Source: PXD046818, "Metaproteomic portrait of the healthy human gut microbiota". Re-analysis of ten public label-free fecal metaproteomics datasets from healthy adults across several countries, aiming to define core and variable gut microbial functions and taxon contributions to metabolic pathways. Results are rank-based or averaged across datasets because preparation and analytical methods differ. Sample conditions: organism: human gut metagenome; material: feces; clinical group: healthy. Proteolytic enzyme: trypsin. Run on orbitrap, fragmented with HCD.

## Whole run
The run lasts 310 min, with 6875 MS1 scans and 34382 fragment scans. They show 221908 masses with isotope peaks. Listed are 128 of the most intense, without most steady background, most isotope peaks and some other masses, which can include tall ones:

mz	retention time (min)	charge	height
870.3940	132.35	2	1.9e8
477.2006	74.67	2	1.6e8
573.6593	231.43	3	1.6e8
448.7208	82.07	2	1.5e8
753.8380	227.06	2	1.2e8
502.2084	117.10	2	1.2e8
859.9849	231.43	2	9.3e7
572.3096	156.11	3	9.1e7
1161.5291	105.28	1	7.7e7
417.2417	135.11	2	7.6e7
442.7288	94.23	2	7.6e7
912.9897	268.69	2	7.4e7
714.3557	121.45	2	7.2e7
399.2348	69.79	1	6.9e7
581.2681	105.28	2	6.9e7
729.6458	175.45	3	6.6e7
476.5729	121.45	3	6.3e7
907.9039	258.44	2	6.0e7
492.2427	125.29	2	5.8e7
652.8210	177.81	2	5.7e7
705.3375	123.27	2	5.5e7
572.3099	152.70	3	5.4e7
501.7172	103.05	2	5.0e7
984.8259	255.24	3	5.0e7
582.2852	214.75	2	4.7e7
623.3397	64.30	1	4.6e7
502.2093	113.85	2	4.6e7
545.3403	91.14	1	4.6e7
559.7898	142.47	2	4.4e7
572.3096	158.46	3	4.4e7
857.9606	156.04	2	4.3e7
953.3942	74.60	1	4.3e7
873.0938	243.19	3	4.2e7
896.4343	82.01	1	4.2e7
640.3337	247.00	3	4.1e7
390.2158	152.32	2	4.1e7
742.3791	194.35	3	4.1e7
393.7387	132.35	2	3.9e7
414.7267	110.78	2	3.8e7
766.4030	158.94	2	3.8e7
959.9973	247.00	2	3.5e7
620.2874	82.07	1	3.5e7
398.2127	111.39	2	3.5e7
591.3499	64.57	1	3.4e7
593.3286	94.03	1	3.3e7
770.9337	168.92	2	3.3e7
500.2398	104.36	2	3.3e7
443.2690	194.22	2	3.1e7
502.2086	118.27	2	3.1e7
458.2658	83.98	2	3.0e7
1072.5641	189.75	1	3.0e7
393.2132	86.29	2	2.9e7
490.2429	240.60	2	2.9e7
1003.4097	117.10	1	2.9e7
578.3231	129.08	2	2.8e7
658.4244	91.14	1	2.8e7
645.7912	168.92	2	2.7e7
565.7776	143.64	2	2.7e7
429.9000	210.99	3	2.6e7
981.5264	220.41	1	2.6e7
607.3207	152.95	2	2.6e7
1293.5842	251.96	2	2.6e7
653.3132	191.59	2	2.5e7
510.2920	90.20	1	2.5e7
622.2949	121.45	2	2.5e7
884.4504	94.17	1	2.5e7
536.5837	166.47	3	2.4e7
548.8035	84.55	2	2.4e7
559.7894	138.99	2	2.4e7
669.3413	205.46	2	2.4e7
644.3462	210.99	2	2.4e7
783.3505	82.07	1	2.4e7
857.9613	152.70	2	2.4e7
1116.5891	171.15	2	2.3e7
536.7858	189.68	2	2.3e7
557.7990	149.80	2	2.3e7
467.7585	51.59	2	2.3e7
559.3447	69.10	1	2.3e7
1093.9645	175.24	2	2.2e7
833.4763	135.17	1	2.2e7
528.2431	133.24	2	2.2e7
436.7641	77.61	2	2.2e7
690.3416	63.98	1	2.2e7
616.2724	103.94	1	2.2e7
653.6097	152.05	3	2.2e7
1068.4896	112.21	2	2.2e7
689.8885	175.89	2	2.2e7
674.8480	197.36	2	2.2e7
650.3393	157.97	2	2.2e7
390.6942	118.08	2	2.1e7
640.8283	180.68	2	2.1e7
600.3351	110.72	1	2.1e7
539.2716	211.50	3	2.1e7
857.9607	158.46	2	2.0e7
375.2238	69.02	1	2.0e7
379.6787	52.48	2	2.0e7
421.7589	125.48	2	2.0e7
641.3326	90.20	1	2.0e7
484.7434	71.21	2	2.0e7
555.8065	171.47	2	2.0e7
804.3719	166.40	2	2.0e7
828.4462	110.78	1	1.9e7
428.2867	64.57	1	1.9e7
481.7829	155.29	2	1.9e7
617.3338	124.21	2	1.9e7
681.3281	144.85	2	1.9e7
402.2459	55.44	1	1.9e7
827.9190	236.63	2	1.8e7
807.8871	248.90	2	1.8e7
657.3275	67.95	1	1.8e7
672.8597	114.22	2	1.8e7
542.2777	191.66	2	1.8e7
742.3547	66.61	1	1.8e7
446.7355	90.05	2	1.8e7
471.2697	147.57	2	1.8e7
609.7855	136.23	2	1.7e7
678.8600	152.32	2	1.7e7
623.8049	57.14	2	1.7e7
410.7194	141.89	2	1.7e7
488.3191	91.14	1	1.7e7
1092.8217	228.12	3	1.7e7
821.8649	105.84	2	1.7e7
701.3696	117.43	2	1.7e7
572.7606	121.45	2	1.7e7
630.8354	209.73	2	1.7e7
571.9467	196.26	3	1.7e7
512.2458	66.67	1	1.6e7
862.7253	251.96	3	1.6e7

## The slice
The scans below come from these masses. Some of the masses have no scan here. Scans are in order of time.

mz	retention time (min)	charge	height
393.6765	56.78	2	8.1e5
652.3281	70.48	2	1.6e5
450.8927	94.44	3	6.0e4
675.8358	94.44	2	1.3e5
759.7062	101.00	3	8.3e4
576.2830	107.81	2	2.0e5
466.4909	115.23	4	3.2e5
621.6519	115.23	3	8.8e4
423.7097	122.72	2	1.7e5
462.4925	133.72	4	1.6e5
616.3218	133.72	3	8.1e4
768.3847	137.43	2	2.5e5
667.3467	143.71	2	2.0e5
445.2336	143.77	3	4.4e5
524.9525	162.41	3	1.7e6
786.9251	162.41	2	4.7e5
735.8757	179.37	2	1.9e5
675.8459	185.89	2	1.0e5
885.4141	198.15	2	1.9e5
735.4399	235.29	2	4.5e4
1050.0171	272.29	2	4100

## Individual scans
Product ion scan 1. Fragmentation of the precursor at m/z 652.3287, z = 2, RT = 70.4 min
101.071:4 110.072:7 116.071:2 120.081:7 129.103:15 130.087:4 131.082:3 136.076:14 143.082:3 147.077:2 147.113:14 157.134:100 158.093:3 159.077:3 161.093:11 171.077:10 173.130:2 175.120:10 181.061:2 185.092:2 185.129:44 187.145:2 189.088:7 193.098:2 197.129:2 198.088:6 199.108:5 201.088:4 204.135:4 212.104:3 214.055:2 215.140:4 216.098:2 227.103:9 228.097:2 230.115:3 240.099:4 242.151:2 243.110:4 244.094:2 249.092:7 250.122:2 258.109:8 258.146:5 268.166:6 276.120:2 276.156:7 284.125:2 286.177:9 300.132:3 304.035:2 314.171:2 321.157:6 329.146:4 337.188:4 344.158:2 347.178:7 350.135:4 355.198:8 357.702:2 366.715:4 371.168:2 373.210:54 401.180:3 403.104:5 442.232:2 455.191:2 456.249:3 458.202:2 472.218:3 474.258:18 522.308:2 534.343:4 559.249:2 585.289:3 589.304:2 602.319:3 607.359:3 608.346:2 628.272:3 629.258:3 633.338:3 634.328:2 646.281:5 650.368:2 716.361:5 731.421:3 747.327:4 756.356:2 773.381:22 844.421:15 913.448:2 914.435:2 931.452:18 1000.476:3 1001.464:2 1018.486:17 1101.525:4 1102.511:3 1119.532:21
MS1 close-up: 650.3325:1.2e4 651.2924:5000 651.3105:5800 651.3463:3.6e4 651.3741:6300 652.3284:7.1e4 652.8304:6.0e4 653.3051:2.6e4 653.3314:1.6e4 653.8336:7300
Fragment assignments: 157.134 is a2, 373.210 is b4, 185.129 is b2, 773.381 is y7, 1119.532 is y11, 474.258 is y4, 931.452 is b10, 1018.486 is y10, 129.103 is y1-H2O, 844.421 is y8, 147.113 is y1, 161.093 is int. TS-CO, 171.077 is int. TS-H2O, 286.177 is b3, 227.103 is int. PE, 355.198 is b4-H2O, 258.109 is int. TSS-H2O, 276.156 is y2, 189.088 is int. TS, 198.088 is int. SAG-H2O, 268.166 is b3-H2O, 716.361 is y6, 199.108 is int. TP, 258.146 is y2-H2O, 101.071 is Q immonium, 130.087 is y1-NH3, 215.140 is int. IT, 243.110 is int. NQ, 1101.525 is y11-H2O, 401.180 is int. GNQT, 230.115 is int. QT, 159.077 is int. SA, 1102.511 is y11-NH3, 300.132 is int. GNQ, 456.249 is y4-H2O, 212.104 is int. QT-H2O, 131.082 is int. SA-CO, 585.289 is y5-NH3, 1000.476 is y10-H2O, 602.319 is y5, 913.448 is b10-H2O, 1001.464 is y10-NH3, 442.232 is b5-H2O, 187.145 is int. IT-CO, 756.356 is y7-NH3, 276.120 is int. TSS, 216.098 is int. SAG, 371.168 is int. AGNQ, 344.158 is int. NQT, 197.129 is int. IT-H2O
Top candidate: AITSSAGNQTPEK
Reliability: 0.99

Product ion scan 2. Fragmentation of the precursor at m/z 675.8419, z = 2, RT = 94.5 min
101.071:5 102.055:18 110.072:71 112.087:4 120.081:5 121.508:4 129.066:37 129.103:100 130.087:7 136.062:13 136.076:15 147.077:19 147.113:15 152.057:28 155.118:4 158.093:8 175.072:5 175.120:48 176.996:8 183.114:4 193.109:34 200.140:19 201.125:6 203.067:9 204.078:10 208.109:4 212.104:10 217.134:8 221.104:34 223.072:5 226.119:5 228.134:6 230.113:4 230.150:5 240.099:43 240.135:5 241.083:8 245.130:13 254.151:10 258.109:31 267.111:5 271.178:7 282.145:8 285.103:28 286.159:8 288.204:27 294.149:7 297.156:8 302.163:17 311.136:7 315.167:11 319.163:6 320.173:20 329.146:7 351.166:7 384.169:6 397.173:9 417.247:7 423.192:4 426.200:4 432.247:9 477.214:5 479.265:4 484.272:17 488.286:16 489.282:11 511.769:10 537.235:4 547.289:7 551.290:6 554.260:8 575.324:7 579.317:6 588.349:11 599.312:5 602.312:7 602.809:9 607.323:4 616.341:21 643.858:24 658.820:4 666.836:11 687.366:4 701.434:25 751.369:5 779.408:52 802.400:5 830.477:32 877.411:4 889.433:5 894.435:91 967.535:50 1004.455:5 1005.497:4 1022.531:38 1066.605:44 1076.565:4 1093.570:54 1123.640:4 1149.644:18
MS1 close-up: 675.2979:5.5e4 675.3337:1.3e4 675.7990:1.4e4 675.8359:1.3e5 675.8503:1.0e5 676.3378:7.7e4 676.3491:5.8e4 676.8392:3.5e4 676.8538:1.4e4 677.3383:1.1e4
Fragment assignments: 894.435 is y7, 1093.570 is y9, 779.408 is y6, 175.120 is y1, 240.099 is b2-H2O, 1022.531 is y8, 258.109 is b2, 288.204 is y2, 616.341 is y5, 102.055 is a1, 488.286 is y4, 136.076 is Y immonium, 666.836 is p-H2O++, 315.167 is int. AKD, 511.769 is y8++, 602.809 is y10-NH3++, 554.260 is b5-H2O, 241.083 is b2-NH3, 158.093 is y1-NH3, 602.312 is y10-H2O++, 271.178 is y2-NH3, 329.146 is b3, 417.247 is y3, 547.289 is y9++, 311.136 is b3-H2O, 101.071 is Q immonium, 599.312 is y5-NH3, 877.411 is y7-NH3, 112.087 is R-NH3 immonium, 230.113 is a2, 1005.497 is y8-NH3, 423.192 is b7-H2O++
Top candidate: EQAKDYQAELR
Reliability: 0.90

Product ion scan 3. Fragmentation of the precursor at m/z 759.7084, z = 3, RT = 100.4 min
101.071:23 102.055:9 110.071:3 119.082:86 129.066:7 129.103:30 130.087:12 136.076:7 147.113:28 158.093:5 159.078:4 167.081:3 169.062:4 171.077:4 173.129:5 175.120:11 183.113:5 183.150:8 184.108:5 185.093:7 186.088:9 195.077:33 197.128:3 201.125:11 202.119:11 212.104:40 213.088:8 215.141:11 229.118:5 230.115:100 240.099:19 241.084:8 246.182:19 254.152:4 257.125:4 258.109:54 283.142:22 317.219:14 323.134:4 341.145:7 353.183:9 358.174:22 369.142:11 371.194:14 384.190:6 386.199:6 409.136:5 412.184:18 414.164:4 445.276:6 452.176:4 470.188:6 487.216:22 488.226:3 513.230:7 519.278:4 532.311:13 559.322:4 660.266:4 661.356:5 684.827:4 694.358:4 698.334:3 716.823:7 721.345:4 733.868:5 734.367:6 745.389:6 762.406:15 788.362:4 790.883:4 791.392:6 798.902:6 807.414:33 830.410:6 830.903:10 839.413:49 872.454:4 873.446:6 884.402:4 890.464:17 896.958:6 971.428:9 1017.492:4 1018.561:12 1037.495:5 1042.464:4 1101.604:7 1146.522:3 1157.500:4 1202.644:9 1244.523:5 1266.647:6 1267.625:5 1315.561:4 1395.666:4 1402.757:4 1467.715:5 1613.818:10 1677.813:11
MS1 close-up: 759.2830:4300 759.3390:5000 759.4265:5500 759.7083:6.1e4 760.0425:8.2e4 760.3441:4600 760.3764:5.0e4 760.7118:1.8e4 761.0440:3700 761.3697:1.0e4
Fragment assignments: 230.115 is b2, 258.109 is int. QE, 839.413 is y15++, 212.104 is b2-H2O, 807.414 is y15-CH4SO++, 129.103 is y1-H2O, 147.113 is y1, 101.071 is Q immonium, 283.142 is int. PNA, 358.174 is b3, 487.216 is b4, 240.099 is int. QE-H2O, 246.182 is y2, 412.184 is int. PNAE, 890.464 is y8, 762.406 is y7, 371.194 is int. QEI, 317.219 is y3, 532.311 is y5, 130.087 is y1-NH3, 1018.561 is y9, 202.119 is a2, 1677.813 is y15, 830.903 is y15-NH3++, 1613.818 is y15-CH4SO, 186.088 is int. NA, 1202.644 is y11-CH4SO, 102.055 is E immonium, 353.183 is int. QEI-H2O, 213.088 is b2-NH3, 341.145 is b3-NH3, 513.230 is int. PNAET, 1266.647 is y11, 470.188 is b4-NH3, 873.446 is y8-NH3, 830.410 is y15-H2O++, 734.367 is y13++ iso1, 445.276 is y4, 661.356 is y6, 158.093 is int. NA-CO, 733.868 is y13++, 790.883 is y14++, 1395.666 is y12, 257.125 is int. QQ, 872.454 is y8-H2O, 660.266 is int. PNAETM(+15.99), 698.334 is y12++
Top candidate: TQQEIPNAETM(+15.99)KQTESQAVK
Reliability: 0.99

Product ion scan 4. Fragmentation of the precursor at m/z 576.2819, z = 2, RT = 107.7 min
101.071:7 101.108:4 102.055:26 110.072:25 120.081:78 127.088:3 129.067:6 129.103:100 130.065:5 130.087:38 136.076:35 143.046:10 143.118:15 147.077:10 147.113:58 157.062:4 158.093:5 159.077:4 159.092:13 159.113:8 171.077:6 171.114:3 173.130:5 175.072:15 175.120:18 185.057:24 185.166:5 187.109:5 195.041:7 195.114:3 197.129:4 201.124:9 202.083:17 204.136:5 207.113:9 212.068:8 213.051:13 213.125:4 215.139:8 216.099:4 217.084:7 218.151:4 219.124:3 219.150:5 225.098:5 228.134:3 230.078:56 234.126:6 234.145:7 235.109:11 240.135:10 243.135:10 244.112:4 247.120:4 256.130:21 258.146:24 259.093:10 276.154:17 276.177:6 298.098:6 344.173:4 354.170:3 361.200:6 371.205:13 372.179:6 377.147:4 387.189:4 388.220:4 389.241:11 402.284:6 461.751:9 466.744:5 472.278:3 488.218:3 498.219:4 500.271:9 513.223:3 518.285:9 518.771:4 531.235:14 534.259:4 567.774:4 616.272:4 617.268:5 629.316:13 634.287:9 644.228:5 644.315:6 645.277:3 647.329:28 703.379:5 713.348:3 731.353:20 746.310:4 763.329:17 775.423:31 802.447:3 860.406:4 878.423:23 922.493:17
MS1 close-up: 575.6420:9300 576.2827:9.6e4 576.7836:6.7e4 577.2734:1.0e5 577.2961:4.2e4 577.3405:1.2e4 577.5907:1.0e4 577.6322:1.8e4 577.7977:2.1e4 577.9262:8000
Fragment assignments: 129.103 is y1-H2O, 120.081 is F immonium, 147.113 is y1, 230.078 is b2, 130.087 is y1-NH3, 775.423 is y6, 647.329 is y5, 102.055 is E immonium, 258.146 is y2-H2O, 202.083 is a2, 922.493 is y7, 276.154 is y2, 763.329 is b6, 629.316 is y5-H2O, 213.051 is b2-NH3, 389.241 is y3, 243.135 is int. EL, 259.093 is int. EE, 500.271 is y4-H2O, 634.287 is b5, 518.285 is y4, 461.751 is y7++, 215.139 is int. EL-CO, 212.068 is b2-H2O, 372.179 is int. EEL, 387.189 is int. KEE, 518.771 is y8++, 567.774 is p-NH3++, 101.108 is K immonium, 377.147 is b3, 616.272 is b5-H2O, 746.310 is b6-NH3, 534.259 is int. FKEE, 354.170 is int. EEL-H2O, 488.218 is b4-NH3
Top candidate: DNFKEELEK
Reliability: 0.99

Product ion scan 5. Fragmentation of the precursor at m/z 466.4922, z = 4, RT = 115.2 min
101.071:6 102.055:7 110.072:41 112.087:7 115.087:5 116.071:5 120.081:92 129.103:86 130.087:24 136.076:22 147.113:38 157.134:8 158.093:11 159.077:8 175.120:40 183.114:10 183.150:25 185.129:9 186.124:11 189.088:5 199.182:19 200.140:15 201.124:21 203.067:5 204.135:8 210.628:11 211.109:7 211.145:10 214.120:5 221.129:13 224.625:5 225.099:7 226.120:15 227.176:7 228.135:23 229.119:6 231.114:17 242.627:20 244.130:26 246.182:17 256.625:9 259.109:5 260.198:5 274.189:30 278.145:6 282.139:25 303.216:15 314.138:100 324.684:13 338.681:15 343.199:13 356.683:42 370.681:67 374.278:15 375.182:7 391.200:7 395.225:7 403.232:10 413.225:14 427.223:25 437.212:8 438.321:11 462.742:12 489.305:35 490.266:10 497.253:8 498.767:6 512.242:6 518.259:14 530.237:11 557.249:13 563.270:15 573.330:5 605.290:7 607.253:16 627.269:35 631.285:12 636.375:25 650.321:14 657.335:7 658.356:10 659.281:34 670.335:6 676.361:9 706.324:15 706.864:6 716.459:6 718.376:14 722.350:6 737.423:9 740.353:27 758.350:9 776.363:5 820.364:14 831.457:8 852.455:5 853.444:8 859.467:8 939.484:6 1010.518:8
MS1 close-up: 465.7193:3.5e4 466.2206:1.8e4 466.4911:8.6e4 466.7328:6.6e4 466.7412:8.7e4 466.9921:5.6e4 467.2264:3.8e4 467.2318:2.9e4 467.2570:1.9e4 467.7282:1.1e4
Fragment assignments: 314.138 is b5++, 120.081 is F immonium, 129.103 is y1-H2O, 370.681 is b6++, 110.072 is H immonium, 147.113 is y1, 627.269 is b5, 489.305 is y4, 740.353 is b6, 427.223 is b7++, 636.375 is y5, 130.087 is y1-NH3, 246.182 is y2, 374.278 is y3, 563.270 is b5-CH4SO, 343.199 is int. DKV, 462.742 is b8++, 490.266 is int. FDKV, 256.625 is b4++, 737.423 is y6, 676.361 is y12++, 497.253 is b9-H2O++, 1010.518 is y9, 853.444 is b7, 112.087 is R-NH3 immonium, 391.200 is int. FDK, 605.290 is b11-H2O++, 375.182 is b3, 722.350 is b6-H2O, 939.484 is y8, 512.242 is b4, 852.455 is y7
Top candidate: RAM(+15.99)HDIIASDTFDKVK
Reliability: 0.99

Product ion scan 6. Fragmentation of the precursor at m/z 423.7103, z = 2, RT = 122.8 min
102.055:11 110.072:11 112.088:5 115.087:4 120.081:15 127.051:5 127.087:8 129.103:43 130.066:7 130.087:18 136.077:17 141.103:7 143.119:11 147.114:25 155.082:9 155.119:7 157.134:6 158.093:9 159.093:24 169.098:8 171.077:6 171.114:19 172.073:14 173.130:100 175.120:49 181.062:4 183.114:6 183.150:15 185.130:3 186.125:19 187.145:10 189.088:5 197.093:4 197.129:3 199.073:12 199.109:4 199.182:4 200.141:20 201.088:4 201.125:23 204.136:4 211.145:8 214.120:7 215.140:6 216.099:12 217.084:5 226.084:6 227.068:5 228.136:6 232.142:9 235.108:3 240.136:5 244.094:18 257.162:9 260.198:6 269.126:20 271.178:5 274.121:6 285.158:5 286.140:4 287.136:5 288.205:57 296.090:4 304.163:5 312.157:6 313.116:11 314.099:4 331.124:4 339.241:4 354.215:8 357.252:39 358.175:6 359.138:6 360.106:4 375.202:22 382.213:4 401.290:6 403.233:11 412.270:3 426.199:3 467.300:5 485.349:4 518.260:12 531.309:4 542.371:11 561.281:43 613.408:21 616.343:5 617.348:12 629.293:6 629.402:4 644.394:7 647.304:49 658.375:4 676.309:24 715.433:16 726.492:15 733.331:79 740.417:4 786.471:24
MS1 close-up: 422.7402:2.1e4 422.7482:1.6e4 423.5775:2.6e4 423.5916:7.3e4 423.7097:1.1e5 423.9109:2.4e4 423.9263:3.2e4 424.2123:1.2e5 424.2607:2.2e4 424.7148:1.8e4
Fragment assignments: 175.120 is y1, 561.281 is y4, 159.093 is W immonium, 676.309 is y5, 375.202 is y3, 171.114 is b2, 102.055 is E immonium, 143.119 is a2, 158.093 is y1-NH3, 358.175 is y3-NH3, 112.088 is R-NH3 immonium, 287.136 is y2-NH3, 304.163 is y2, 286.140 is b3
Top candidate: VADWAER
Reliability: 0.70

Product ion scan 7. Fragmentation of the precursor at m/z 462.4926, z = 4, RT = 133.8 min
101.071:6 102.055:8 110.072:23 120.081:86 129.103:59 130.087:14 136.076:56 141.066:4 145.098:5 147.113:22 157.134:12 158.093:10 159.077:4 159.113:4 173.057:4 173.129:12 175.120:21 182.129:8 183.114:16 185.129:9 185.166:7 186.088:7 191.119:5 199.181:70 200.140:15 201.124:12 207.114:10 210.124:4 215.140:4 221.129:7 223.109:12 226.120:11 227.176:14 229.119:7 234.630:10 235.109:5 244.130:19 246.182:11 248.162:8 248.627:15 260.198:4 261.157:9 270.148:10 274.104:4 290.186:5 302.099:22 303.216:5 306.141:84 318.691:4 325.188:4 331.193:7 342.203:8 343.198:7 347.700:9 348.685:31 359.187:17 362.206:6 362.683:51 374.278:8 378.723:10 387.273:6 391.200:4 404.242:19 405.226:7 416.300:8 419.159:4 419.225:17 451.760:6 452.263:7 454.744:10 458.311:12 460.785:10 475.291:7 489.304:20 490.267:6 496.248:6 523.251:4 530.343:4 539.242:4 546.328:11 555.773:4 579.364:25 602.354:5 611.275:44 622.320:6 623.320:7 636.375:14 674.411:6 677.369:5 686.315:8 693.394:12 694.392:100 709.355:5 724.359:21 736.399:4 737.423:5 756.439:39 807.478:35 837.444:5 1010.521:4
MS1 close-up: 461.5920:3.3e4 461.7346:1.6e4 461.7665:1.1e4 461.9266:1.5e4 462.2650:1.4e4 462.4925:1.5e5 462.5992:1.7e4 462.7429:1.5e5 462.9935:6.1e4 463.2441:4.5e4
Relative to scan 5, the neutral mass is about 16.00 Da lighter. The peaks in common include that scan's y1, y2, y3, y4, y5, y6 and y9. Moved by the same mass, divided by the ion's charge: scan 5's b3 to 359.187, b4 to 496.248, b4++ to 248.627, b5 to 611.275, b5++ to 306.141.
Fragment assignments: 120.081 is F immonium, 306.141 is b5++, 129.103 is y1-H2O, 362.683 is b6++, 611.275 is b5, 110.072 is H immonium, 147.113 is y1, 724.359 is b6, 489.304 is y4, 419.225 is b7++, 359.187 is b3, 248.627 is b4++, 636.375 is y5, 130.087 is y1-NH3, 246.182 is y2, 454.744 is b8++, 374.278 is y3, 342.203 is int. DII, 331.193 is a3, 343.198 is int. DKV, 496.248 is b4, 490.267 is int. FDKV, 737.423 is y6, 837.444 is b7, 555.773 is b10++, 1010.521 is y9, 274.104 is int. ASD, 391.200 is int. FDK, 318.691 is y5++
Top candidate: RAMHDIIASDTFDKVK
Reliability: 0.99

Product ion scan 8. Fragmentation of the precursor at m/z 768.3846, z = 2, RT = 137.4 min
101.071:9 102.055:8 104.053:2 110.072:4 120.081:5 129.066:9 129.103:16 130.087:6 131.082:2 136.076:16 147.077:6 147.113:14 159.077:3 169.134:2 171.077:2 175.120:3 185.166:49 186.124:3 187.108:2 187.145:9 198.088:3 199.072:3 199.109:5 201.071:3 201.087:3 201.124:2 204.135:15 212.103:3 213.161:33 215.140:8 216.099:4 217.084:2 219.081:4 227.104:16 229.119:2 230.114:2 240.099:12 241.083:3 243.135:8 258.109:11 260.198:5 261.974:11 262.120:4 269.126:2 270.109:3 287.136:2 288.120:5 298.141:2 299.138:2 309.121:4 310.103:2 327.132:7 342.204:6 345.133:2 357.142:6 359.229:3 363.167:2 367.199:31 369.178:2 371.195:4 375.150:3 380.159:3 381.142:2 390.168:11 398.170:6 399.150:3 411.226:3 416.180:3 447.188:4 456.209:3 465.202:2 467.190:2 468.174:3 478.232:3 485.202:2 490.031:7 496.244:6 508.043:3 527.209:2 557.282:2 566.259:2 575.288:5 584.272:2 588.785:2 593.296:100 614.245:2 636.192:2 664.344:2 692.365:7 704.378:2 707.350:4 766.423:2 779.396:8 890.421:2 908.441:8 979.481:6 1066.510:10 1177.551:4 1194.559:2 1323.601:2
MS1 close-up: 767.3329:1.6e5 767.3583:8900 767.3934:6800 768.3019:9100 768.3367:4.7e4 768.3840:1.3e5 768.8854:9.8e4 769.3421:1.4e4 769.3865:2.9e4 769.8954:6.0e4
Fragment assignments: 593.296 is y5, 185.166 is a2, 213.161 is b2, 367.199 is y3, 129.103 is y1-H2O, 227.104 is int. PE, 136.076 is Y immonium, 204.135 is y2, 147.113 is y1, 240.099 is int. EQ-H2O, 258.109 is int. EQ, 390.168 is int. PEY, 1066.510 is y10, 101.071 is Q immonium, 779.396 is y7, 102.055 is E immonium, 908.441 is y8, 215.140 is int. LE-CO, 243.135 is int. LE, 692.365 is y6, 979.481 is y9, 342.204 is b3, 130.087 is y1-NH3, 496.244 is y4, 288.120 is int. SAE, 199.109 is int. PE-CO, 575.288 is y5-H2O, 216.099 is int. QS, 371.195 is int. LEQ, 1177.551 is y11-NH3, 447.188 is int. PEYG, 270.109 is int. SAE-H2O, 159.077 is int. SA, 201.087 is int. AE, 198.088 is int. QS-H2O, 375.150 is int. SAES, 199.072 is int. ES-H2O, 416.180 is int. EQSA, 186.124 is y2-H2O, 478.232 is y4-H2O, 588.785 is y11-H2O++, 1323.601 is y12, 187.108 is y2-NH3, 890.421 is y8-H2O, 269.126 is int. QSA-H2O, 1194.559 is y11, 217.084 is int. ES, 230.114 is int. EQ-CO, 287.136 is int. QSA, 131.082 is int. SA-CO
Top candidate: VLEQSAESVPEYGK
Reliability: 0.99

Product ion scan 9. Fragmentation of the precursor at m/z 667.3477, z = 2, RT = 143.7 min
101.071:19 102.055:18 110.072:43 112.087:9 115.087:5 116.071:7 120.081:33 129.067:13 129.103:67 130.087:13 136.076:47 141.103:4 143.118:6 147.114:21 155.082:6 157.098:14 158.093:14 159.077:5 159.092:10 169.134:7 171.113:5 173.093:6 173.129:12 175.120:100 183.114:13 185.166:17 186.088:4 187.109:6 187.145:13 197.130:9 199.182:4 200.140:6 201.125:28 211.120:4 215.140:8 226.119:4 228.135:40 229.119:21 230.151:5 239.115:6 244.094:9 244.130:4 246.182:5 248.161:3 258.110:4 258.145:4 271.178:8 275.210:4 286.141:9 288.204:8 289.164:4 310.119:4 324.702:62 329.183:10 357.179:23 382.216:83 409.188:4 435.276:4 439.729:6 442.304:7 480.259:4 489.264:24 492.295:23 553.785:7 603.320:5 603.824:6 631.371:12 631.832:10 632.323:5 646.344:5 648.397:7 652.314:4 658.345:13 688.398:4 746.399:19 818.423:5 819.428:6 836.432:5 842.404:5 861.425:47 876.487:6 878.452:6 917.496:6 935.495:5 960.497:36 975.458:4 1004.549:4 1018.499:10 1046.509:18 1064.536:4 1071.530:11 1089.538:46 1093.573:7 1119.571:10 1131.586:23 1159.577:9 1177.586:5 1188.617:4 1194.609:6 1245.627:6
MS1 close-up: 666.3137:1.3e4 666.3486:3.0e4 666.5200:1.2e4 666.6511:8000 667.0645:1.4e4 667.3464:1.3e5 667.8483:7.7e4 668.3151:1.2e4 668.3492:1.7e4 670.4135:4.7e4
Fragment assignments: 175.120 is y1, 382.216 is y6++, 129.103 is int. GV-CO, 861.425 is y7-NH3, 1089.538 is y9-NH3, 228.135 is b3, 960.497 is y8-NH3, 120.081 is F immonium, 201.125 is int. VE-CO, 489.264 is y8++, 357.179 is b4, 1131.586 is a11, 492.295 is y4, 229.119 is int. VE, 101.071 is a2, 746.399 is y6-NH3, 102.055 is E immonium, 157.098 is int. GV, 158.093 is y1-NH3, 129.067 is b2, 658.345 is p-H2O++, 631.371 is y5-NH3, 631.832 is y11++, 329.183 is a4, 286.141 is int. GVE, 112.087 is R-NH3 immonium, 1159.577 is b11, 271.178 is y2-NH3, 288.204 is y2, 648.397 is y5, 553.785 is y9++, 603.824 is y10++ iso1, 439.729 is y7++, 878.452 is y7, 200.140 is a3, 1245.627 is y11-NH3, 603.320 is y10++, 842.404 is b8, 435.276 is y3, 1188.617 is y10-NH3, 480.259 is y8-H2O++
Top candidate: AGVEVDDRGFIR
Reliability: 0.99

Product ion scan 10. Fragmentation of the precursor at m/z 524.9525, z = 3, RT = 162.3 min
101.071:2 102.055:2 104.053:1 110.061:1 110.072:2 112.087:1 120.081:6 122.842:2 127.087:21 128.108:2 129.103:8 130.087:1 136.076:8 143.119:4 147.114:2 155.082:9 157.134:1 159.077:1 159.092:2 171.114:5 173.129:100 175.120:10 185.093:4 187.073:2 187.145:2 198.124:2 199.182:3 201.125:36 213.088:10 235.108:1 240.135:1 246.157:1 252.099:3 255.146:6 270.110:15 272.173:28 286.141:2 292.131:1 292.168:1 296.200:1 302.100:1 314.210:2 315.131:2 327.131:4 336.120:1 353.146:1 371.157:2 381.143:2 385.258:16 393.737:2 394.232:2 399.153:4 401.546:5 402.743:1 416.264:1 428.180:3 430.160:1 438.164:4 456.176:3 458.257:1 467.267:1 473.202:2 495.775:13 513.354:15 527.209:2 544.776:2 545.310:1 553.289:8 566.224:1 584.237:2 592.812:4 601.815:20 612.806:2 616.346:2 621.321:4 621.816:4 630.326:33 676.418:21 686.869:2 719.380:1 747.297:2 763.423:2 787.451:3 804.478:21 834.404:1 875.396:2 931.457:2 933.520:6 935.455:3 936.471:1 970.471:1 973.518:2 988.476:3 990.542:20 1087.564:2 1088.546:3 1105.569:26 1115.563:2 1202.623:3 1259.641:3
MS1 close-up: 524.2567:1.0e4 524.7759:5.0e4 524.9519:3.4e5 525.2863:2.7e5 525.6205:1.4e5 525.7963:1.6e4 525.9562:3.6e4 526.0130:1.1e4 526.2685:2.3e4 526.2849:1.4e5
Fragment assignments: 173.129 is a2, 201.125 is b2, 630.326 is y11++, 272.173 is y2, 1105.569 is y9, 676.418 is y5, 127.087 is int. GP-CO, 804.478 is y6, 990.542 is y8, 601.815 is y10++, 385.258 is y3, 270.110 is int. GPD, 513.354 is y4, 495.775 is y8++, 175.120 is y1, 213.088 is int. PD, 155.082 is int. GP, 136.076 is Y immonium, 553.289 is y9++, 933.520 is y7, 255.146 is y2-NH3, 171.114 is int. IG, 399.153 is int. PDGE, 621.816 is y11-NH3++, 185.093 is int. PD-CO, 143.119 is int. IG-CO, 327.131 is int. GPDG, 592.812 is y10-H2O++, 621.321 is y11-H2O++, 787.451 is y6-NH3, 1259.641 is y11, 1088.546 is y9-NH3, 1202.623 is y10, 101.071 is Q immonium, 315.131 is int. GEQ, 686.869 is y12++, 527.209 is int. PDGEQ, 394.232 is y6-NH3++, 544.776 is y9-NH3++, 187.073 is int. GE, 102.055 is E immonium, 1087.564 is y9-H2O, 314.210 is b3, 973.518 is y8-NH3, 292.168 is int. YK, 302.100 is int. DGE, 458.257 is y7-H2O++, 402.743 is y6++, 467.267 is y7++, 292.131 is int. QY, 159.077 is int. GE-CO, 112.087 is R-NH3 immonium, 430.160 is int. DGEQ, 296.200 is b3-H2O
Top candidate: SLIGPDGEQYKLPR
Reliability: 0.99

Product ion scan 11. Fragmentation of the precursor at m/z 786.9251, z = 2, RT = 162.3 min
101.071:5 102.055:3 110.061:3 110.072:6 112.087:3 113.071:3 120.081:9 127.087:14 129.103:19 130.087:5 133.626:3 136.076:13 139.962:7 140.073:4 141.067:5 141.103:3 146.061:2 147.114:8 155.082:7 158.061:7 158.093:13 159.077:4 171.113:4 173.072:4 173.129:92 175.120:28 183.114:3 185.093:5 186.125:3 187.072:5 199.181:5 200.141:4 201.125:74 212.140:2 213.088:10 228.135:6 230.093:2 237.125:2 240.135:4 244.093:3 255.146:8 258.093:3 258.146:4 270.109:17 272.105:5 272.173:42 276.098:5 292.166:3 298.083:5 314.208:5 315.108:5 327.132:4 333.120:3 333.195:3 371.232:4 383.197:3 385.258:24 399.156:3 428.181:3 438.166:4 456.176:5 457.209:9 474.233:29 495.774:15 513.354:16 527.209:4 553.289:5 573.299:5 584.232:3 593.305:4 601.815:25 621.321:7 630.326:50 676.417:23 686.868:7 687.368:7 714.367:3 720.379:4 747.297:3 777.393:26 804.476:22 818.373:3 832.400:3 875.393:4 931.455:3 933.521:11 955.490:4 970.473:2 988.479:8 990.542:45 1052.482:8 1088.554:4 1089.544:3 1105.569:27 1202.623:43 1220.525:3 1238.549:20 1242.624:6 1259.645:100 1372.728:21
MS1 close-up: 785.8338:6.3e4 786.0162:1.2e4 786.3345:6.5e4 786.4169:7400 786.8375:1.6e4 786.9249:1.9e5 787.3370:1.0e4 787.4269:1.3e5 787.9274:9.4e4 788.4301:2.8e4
The same neutral mass as scan 10, in a different charge state and at about the same time. The peaks in common include that scan's y8++, y9, y9++, y10, y10++, y11, y11++ and y12++.
Fragment assignments: 1259.645 is y11, 173.129 is a2, 201.125 is b2, 630.326 is y11++, 990.542 is y8, 1202.623 is y10, 272.173 is y2, 175.120 is y1, 1105.569 is y9, 601.815 is y10++, 385.258 is y3, 676.417 is y5, 804.476 is y6, 1372.728 is y12, 270.109 is int. GPD, 513.354 is y4, 495.774 is y8++, 127.087 is int. GP-CO, 136.076 is Y immonium, 158.093 is y1-NH3, 933.521 is y7, 213.088 is int. PD, 255.146 is y2-NH3, 155.082 is int. GP, 687.368 is y12++ iso1, 686.868 is y12++, 621.321 is y11-H2O++, 1242.624 is y11-NH3, 314.208 is b3, 553.289 is y9++, 185.093 is int. PD-CO, 187.072 is int. GE, 101.071 is Q immonium, 593.305 is y10-NH3++, 171.113 is int. IG, 527.209 is int. PDGEQ, 159.077 is int. GE-CO, 327.132 is int. GPDG, 371.232 is b4, 102.055 is E immonium, 292.166 is int. YK, 383.197 is int. IGPD, 399.156 is int. PDGE, 112.087 is R-NH3 immonium, 183.114 is b2-H2O
Top candidate: SLIGPDGEQYKLPR
Reliability: 0.99

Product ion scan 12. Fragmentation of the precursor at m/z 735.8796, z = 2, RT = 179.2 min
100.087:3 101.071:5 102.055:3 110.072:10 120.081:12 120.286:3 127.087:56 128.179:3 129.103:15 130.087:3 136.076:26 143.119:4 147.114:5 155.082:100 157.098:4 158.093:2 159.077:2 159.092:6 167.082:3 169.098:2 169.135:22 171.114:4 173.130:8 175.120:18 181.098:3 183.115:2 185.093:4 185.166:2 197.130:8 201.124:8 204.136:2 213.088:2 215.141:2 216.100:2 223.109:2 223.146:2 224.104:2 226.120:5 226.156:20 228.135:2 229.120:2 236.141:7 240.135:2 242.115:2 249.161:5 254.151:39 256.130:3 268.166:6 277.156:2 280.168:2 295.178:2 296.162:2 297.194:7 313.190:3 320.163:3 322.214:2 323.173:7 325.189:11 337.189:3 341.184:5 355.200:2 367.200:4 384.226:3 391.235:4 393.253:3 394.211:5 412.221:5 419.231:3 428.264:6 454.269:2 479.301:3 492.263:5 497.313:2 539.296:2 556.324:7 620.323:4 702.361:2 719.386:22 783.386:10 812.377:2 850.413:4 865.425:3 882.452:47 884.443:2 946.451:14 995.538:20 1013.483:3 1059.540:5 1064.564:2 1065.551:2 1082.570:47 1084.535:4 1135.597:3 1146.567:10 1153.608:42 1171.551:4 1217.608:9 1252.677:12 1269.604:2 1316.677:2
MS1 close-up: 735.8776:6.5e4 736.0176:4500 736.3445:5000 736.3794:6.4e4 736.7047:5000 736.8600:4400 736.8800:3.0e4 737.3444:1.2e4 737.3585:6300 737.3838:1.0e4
Fragment assignments: 155.082 is b2, 127.087 is a2, 1082.570 is y9-CH4SO, 882.452 is y7-CH4SO, 1153.608 is y10-CH4SO, 254.151 is b3, 136.076 is Y immonium, 719.386 is y6-CH4SO, 169.135 is int. PV-CO, 226.156 is a3, 995.538 is y8-CH4SO, 175.120 is y1, 946.451 is y7, 1252.677 is y11-CH4SO, 325.189 is b4, 1146.567 is y9, 783.386 is y6, 1217.608 is y10, 197.130 is int. PV, 173.130 is int. SI-CO, 201.124 is int. SI, 297.194 is a4, 236.141 is b3-H2O, 556.324 is y5-CH4SO, 268.166 is int. PVA, 428.264 is y4-CH4SO, 249.161 is int. IY-CO, 394.211 is b5-H2O, 492.263 is y4, 412.221 is b5, 1059.540 is y8, 101.071 is Q immonium, 620.323 is y5, 143.119 is int. VA-CO, 171.114 is int. VA, 384.226 is a5, 355.200 is int. PVAS, 159.077 is int. AS, 158.093 is y1-NH3, 277.156 is int. IY, 1316.677 is y11, 183.115 is int. SI-H2O
Top candidate: GPVASIYYQGLM(+15.99)R
Reliability: 0.99

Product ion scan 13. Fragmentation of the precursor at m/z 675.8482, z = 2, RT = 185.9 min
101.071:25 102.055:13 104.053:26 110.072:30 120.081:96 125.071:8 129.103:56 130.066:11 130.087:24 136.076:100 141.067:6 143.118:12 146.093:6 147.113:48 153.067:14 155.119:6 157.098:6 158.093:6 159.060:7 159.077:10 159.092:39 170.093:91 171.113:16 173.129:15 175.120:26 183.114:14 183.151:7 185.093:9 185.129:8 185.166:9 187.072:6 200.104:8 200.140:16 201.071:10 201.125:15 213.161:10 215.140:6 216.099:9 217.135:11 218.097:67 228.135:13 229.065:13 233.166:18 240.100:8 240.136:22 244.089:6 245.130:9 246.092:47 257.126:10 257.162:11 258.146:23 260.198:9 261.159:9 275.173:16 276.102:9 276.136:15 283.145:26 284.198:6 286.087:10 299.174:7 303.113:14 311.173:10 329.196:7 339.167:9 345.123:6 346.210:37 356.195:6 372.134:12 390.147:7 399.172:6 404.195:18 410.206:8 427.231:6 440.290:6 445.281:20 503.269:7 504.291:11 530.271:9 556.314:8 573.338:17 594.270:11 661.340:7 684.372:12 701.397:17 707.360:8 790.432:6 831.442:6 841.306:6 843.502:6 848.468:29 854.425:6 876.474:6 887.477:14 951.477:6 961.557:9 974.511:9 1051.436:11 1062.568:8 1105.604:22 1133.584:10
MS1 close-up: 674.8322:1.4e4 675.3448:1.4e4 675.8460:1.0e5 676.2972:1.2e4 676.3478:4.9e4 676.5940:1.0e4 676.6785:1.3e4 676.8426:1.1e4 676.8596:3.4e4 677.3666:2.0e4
Fragment assignments: 120.081 is F immonium, 218.097 is a2, 129.103 is y1-H2O, 147.113 is y1, 246.092 is b2, 346.210 is y3, 848.468 is y7, 104.053 is M immonium, 101.071 is Q immonium, 130.087 is y1-NH3, 258.146 is y2-NH3, 1105.604 is y10, 445.281 is y4, 404.195 is int. FQQ, 573.338 is y5, 701.397 is y6, 275.173 is y2, 303.113 is b3, 229.065 is b2-NH3, 684.372 is y6-NH3, 372.134 is b4-H2O, 257.162 is y2-H2O, 286.087 is b3-NH3, 961.557 is y8, 276.102 is int. MGS, 556.314 is y5-NH3, 299.174 is int. QVA, 390.147 is b4, 356.195 is int. QQV, 831.442 is y7-NH3, 427.231 is int. QQVA
Top candidate: NMGSLFQQVAQK
Reliability: 0.99

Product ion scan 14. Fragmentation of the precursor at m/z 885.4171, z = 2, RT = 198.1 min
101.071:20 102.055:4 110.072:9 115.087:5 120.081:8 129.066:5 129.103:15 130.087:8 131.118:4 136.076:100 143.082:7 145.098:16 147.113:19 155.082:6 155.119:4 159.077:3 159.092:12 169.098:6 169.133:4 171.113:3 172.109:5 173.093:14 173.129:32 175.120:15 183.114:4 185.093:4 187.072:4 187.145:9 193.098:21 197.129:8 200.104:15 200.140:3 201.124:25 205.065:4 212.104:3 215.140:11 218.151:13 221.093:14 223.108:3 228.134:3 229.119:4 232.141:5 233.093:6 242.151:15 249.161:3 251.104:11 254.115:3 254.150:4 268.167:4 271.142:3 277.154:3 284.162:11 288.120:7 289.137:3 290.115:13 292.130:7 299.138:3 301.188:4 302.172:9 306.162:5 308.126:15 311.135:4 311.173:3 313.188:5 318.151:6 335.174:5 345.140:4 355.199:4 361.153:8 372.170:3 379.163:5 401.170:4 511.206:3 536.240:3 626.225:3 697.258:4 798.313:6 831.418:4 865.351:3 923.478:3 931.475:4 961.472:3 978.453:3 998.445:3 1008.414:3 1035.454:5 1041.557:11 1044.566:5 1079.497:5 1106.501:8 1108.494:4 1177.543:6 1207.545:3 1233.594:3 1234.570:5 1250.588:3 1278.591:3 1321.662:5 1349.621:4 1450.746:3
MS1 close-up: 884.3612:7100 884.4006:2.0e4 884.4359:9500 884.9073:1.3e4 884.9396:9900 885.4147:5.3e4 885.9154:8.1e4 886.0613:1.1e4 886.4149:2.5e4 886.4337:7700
Fragment assignments: nothing assigned
Top candidate: unidentified

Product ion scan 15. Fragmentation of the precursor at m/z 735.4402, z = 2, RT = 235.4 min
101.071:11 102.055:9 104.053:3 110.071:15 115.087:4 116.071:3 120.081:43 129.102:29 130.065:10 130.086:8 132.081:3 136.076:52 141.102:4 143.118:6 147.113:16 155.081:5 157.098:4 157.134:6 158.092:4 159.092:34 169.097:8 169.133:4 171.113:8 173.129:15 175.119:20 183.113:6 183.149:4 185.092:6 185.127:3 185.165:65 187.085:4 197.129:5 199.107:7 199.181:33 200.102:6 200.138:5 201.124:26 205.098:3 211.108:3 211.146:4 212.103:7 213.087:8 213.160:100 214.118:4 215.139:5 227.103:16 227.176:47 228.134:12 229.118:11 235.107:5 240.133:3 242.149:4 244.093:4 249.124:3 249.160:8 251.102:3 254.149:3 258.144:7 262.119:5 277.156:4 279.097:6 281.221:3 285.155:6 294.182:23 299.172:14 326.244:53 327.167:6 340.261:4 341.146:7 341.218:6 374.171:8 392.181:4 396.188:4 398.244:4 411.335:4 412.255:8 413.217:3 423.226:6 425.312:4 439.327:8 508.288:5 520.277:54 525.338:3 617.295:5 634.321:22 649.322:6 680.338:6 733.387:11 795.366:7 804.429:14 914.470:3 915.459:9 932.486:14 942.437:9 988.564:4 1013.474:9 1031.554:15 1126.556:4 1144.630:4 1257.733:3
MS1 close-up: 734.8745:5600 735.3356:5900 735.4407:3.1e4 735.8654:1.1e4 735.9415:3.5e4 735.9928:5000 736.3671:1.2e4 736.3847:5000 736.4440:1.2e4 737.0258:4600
Fragment assignments: 213.160 is b2, 185.165 is a2, 520.277 is y4, 326.244 is b3, 227.176 is int. LL, 120.081 is F immonium, 199.181 is int. LL-CO, 129.102 is y1-H2O, 294.182 is y2, 634.321 is y5, 147.113 is y1, 227.103 is int. PE, 1031.554 is y9, 804.429 is y7, 299.172 is int. VQA, 932.486 is y8, 228.134 is int. VQ, 101.071 is Q immonium, 733.387 is y6, 915.459 is y8-NH3, 102.055 is E immonium, 374.171 is int. PEF, 130.086 is y1-NH3, 412.255 is int. LVQA, 171.113 is int. AV, 439.327 is b4, 341.146 is int. NPE, 212.103 is int. NP, 199.107 is int. PE-CO, 200.102 is int. QA, 341.218 is int. LVQ, 423.226 is y3, 285.155 is int. AVN, 143.118 is int. AV-CO, 617.295 is y5-NH3, 200.138 is int. VQ-CO, 277.156 is y2-NH3, 1144.630 is y10, 214.118 is int. VN, 411.335 is a4, 425.312 is int. VLLV, 914.470 is y8-H2O, 1257.733 is y11, 413.217 is int. QAVN
Top candidate: LVLLVQAVNPEFK
Reliability: 0.99

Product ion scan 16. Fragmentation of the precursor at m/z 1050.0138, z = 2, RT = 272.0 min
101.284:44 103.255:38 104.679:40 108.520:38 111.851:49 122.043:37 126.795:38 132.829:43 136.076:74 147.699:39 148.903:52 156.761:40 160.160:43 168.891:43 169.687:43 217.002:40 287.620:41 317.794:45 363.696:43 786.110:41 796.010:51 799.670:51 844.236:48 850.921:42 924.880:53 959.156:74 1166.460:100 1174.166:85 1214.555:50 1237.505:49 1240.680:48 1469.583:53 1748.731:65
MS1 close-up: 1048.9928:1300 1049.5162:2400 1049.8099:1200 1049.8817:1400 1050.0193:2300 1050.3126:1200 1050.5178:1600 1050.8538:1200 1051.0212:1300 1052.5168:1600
Fragment assignments: nothing assigned
Top candidate: not identified

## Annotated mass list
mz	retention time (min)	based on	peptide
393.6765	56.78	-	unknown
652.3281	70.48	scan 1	AITSSAGNQTPEK
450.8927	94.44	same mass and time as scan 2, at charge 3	EQAKDYQAELR
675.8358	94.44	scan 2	EQAKDYQAELR
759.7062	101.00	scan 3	TQQEIPNAETM(+15.99)KQTESQAVK
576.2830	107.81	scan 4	DNFKEELEK
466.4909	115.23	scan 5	RAM(+15.99)HDIIASDTFDKVK
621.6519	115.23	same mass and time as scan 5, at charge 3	RAM(+15.99)HDIIASDTFDKVK
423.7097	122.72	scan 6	VADWAER (uncertain)
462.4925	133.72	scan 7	RAMHDIIASDTFDKVK
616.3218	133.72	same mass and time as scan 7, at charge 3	RAMHDIIASDTFDKVK
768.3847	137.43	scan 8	VLEQSAESVPEYGK
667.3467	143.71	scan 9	AGVEVDDRGFIR
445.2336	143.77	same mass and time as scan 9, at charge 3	AGVEVDDRGFIR
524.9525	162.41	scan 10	SLIGPDGEQYKLPR
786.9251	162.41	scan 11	SLIGPDGEQYKLPR
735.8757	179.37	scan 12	GPVASIYYQGLM(+15.99)R
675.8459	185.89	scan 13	NMGSLFQQVAQK
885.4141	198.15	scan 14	unknown
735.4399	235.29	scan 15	LVLLVQAVNPEFK
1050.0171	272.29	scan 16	unknown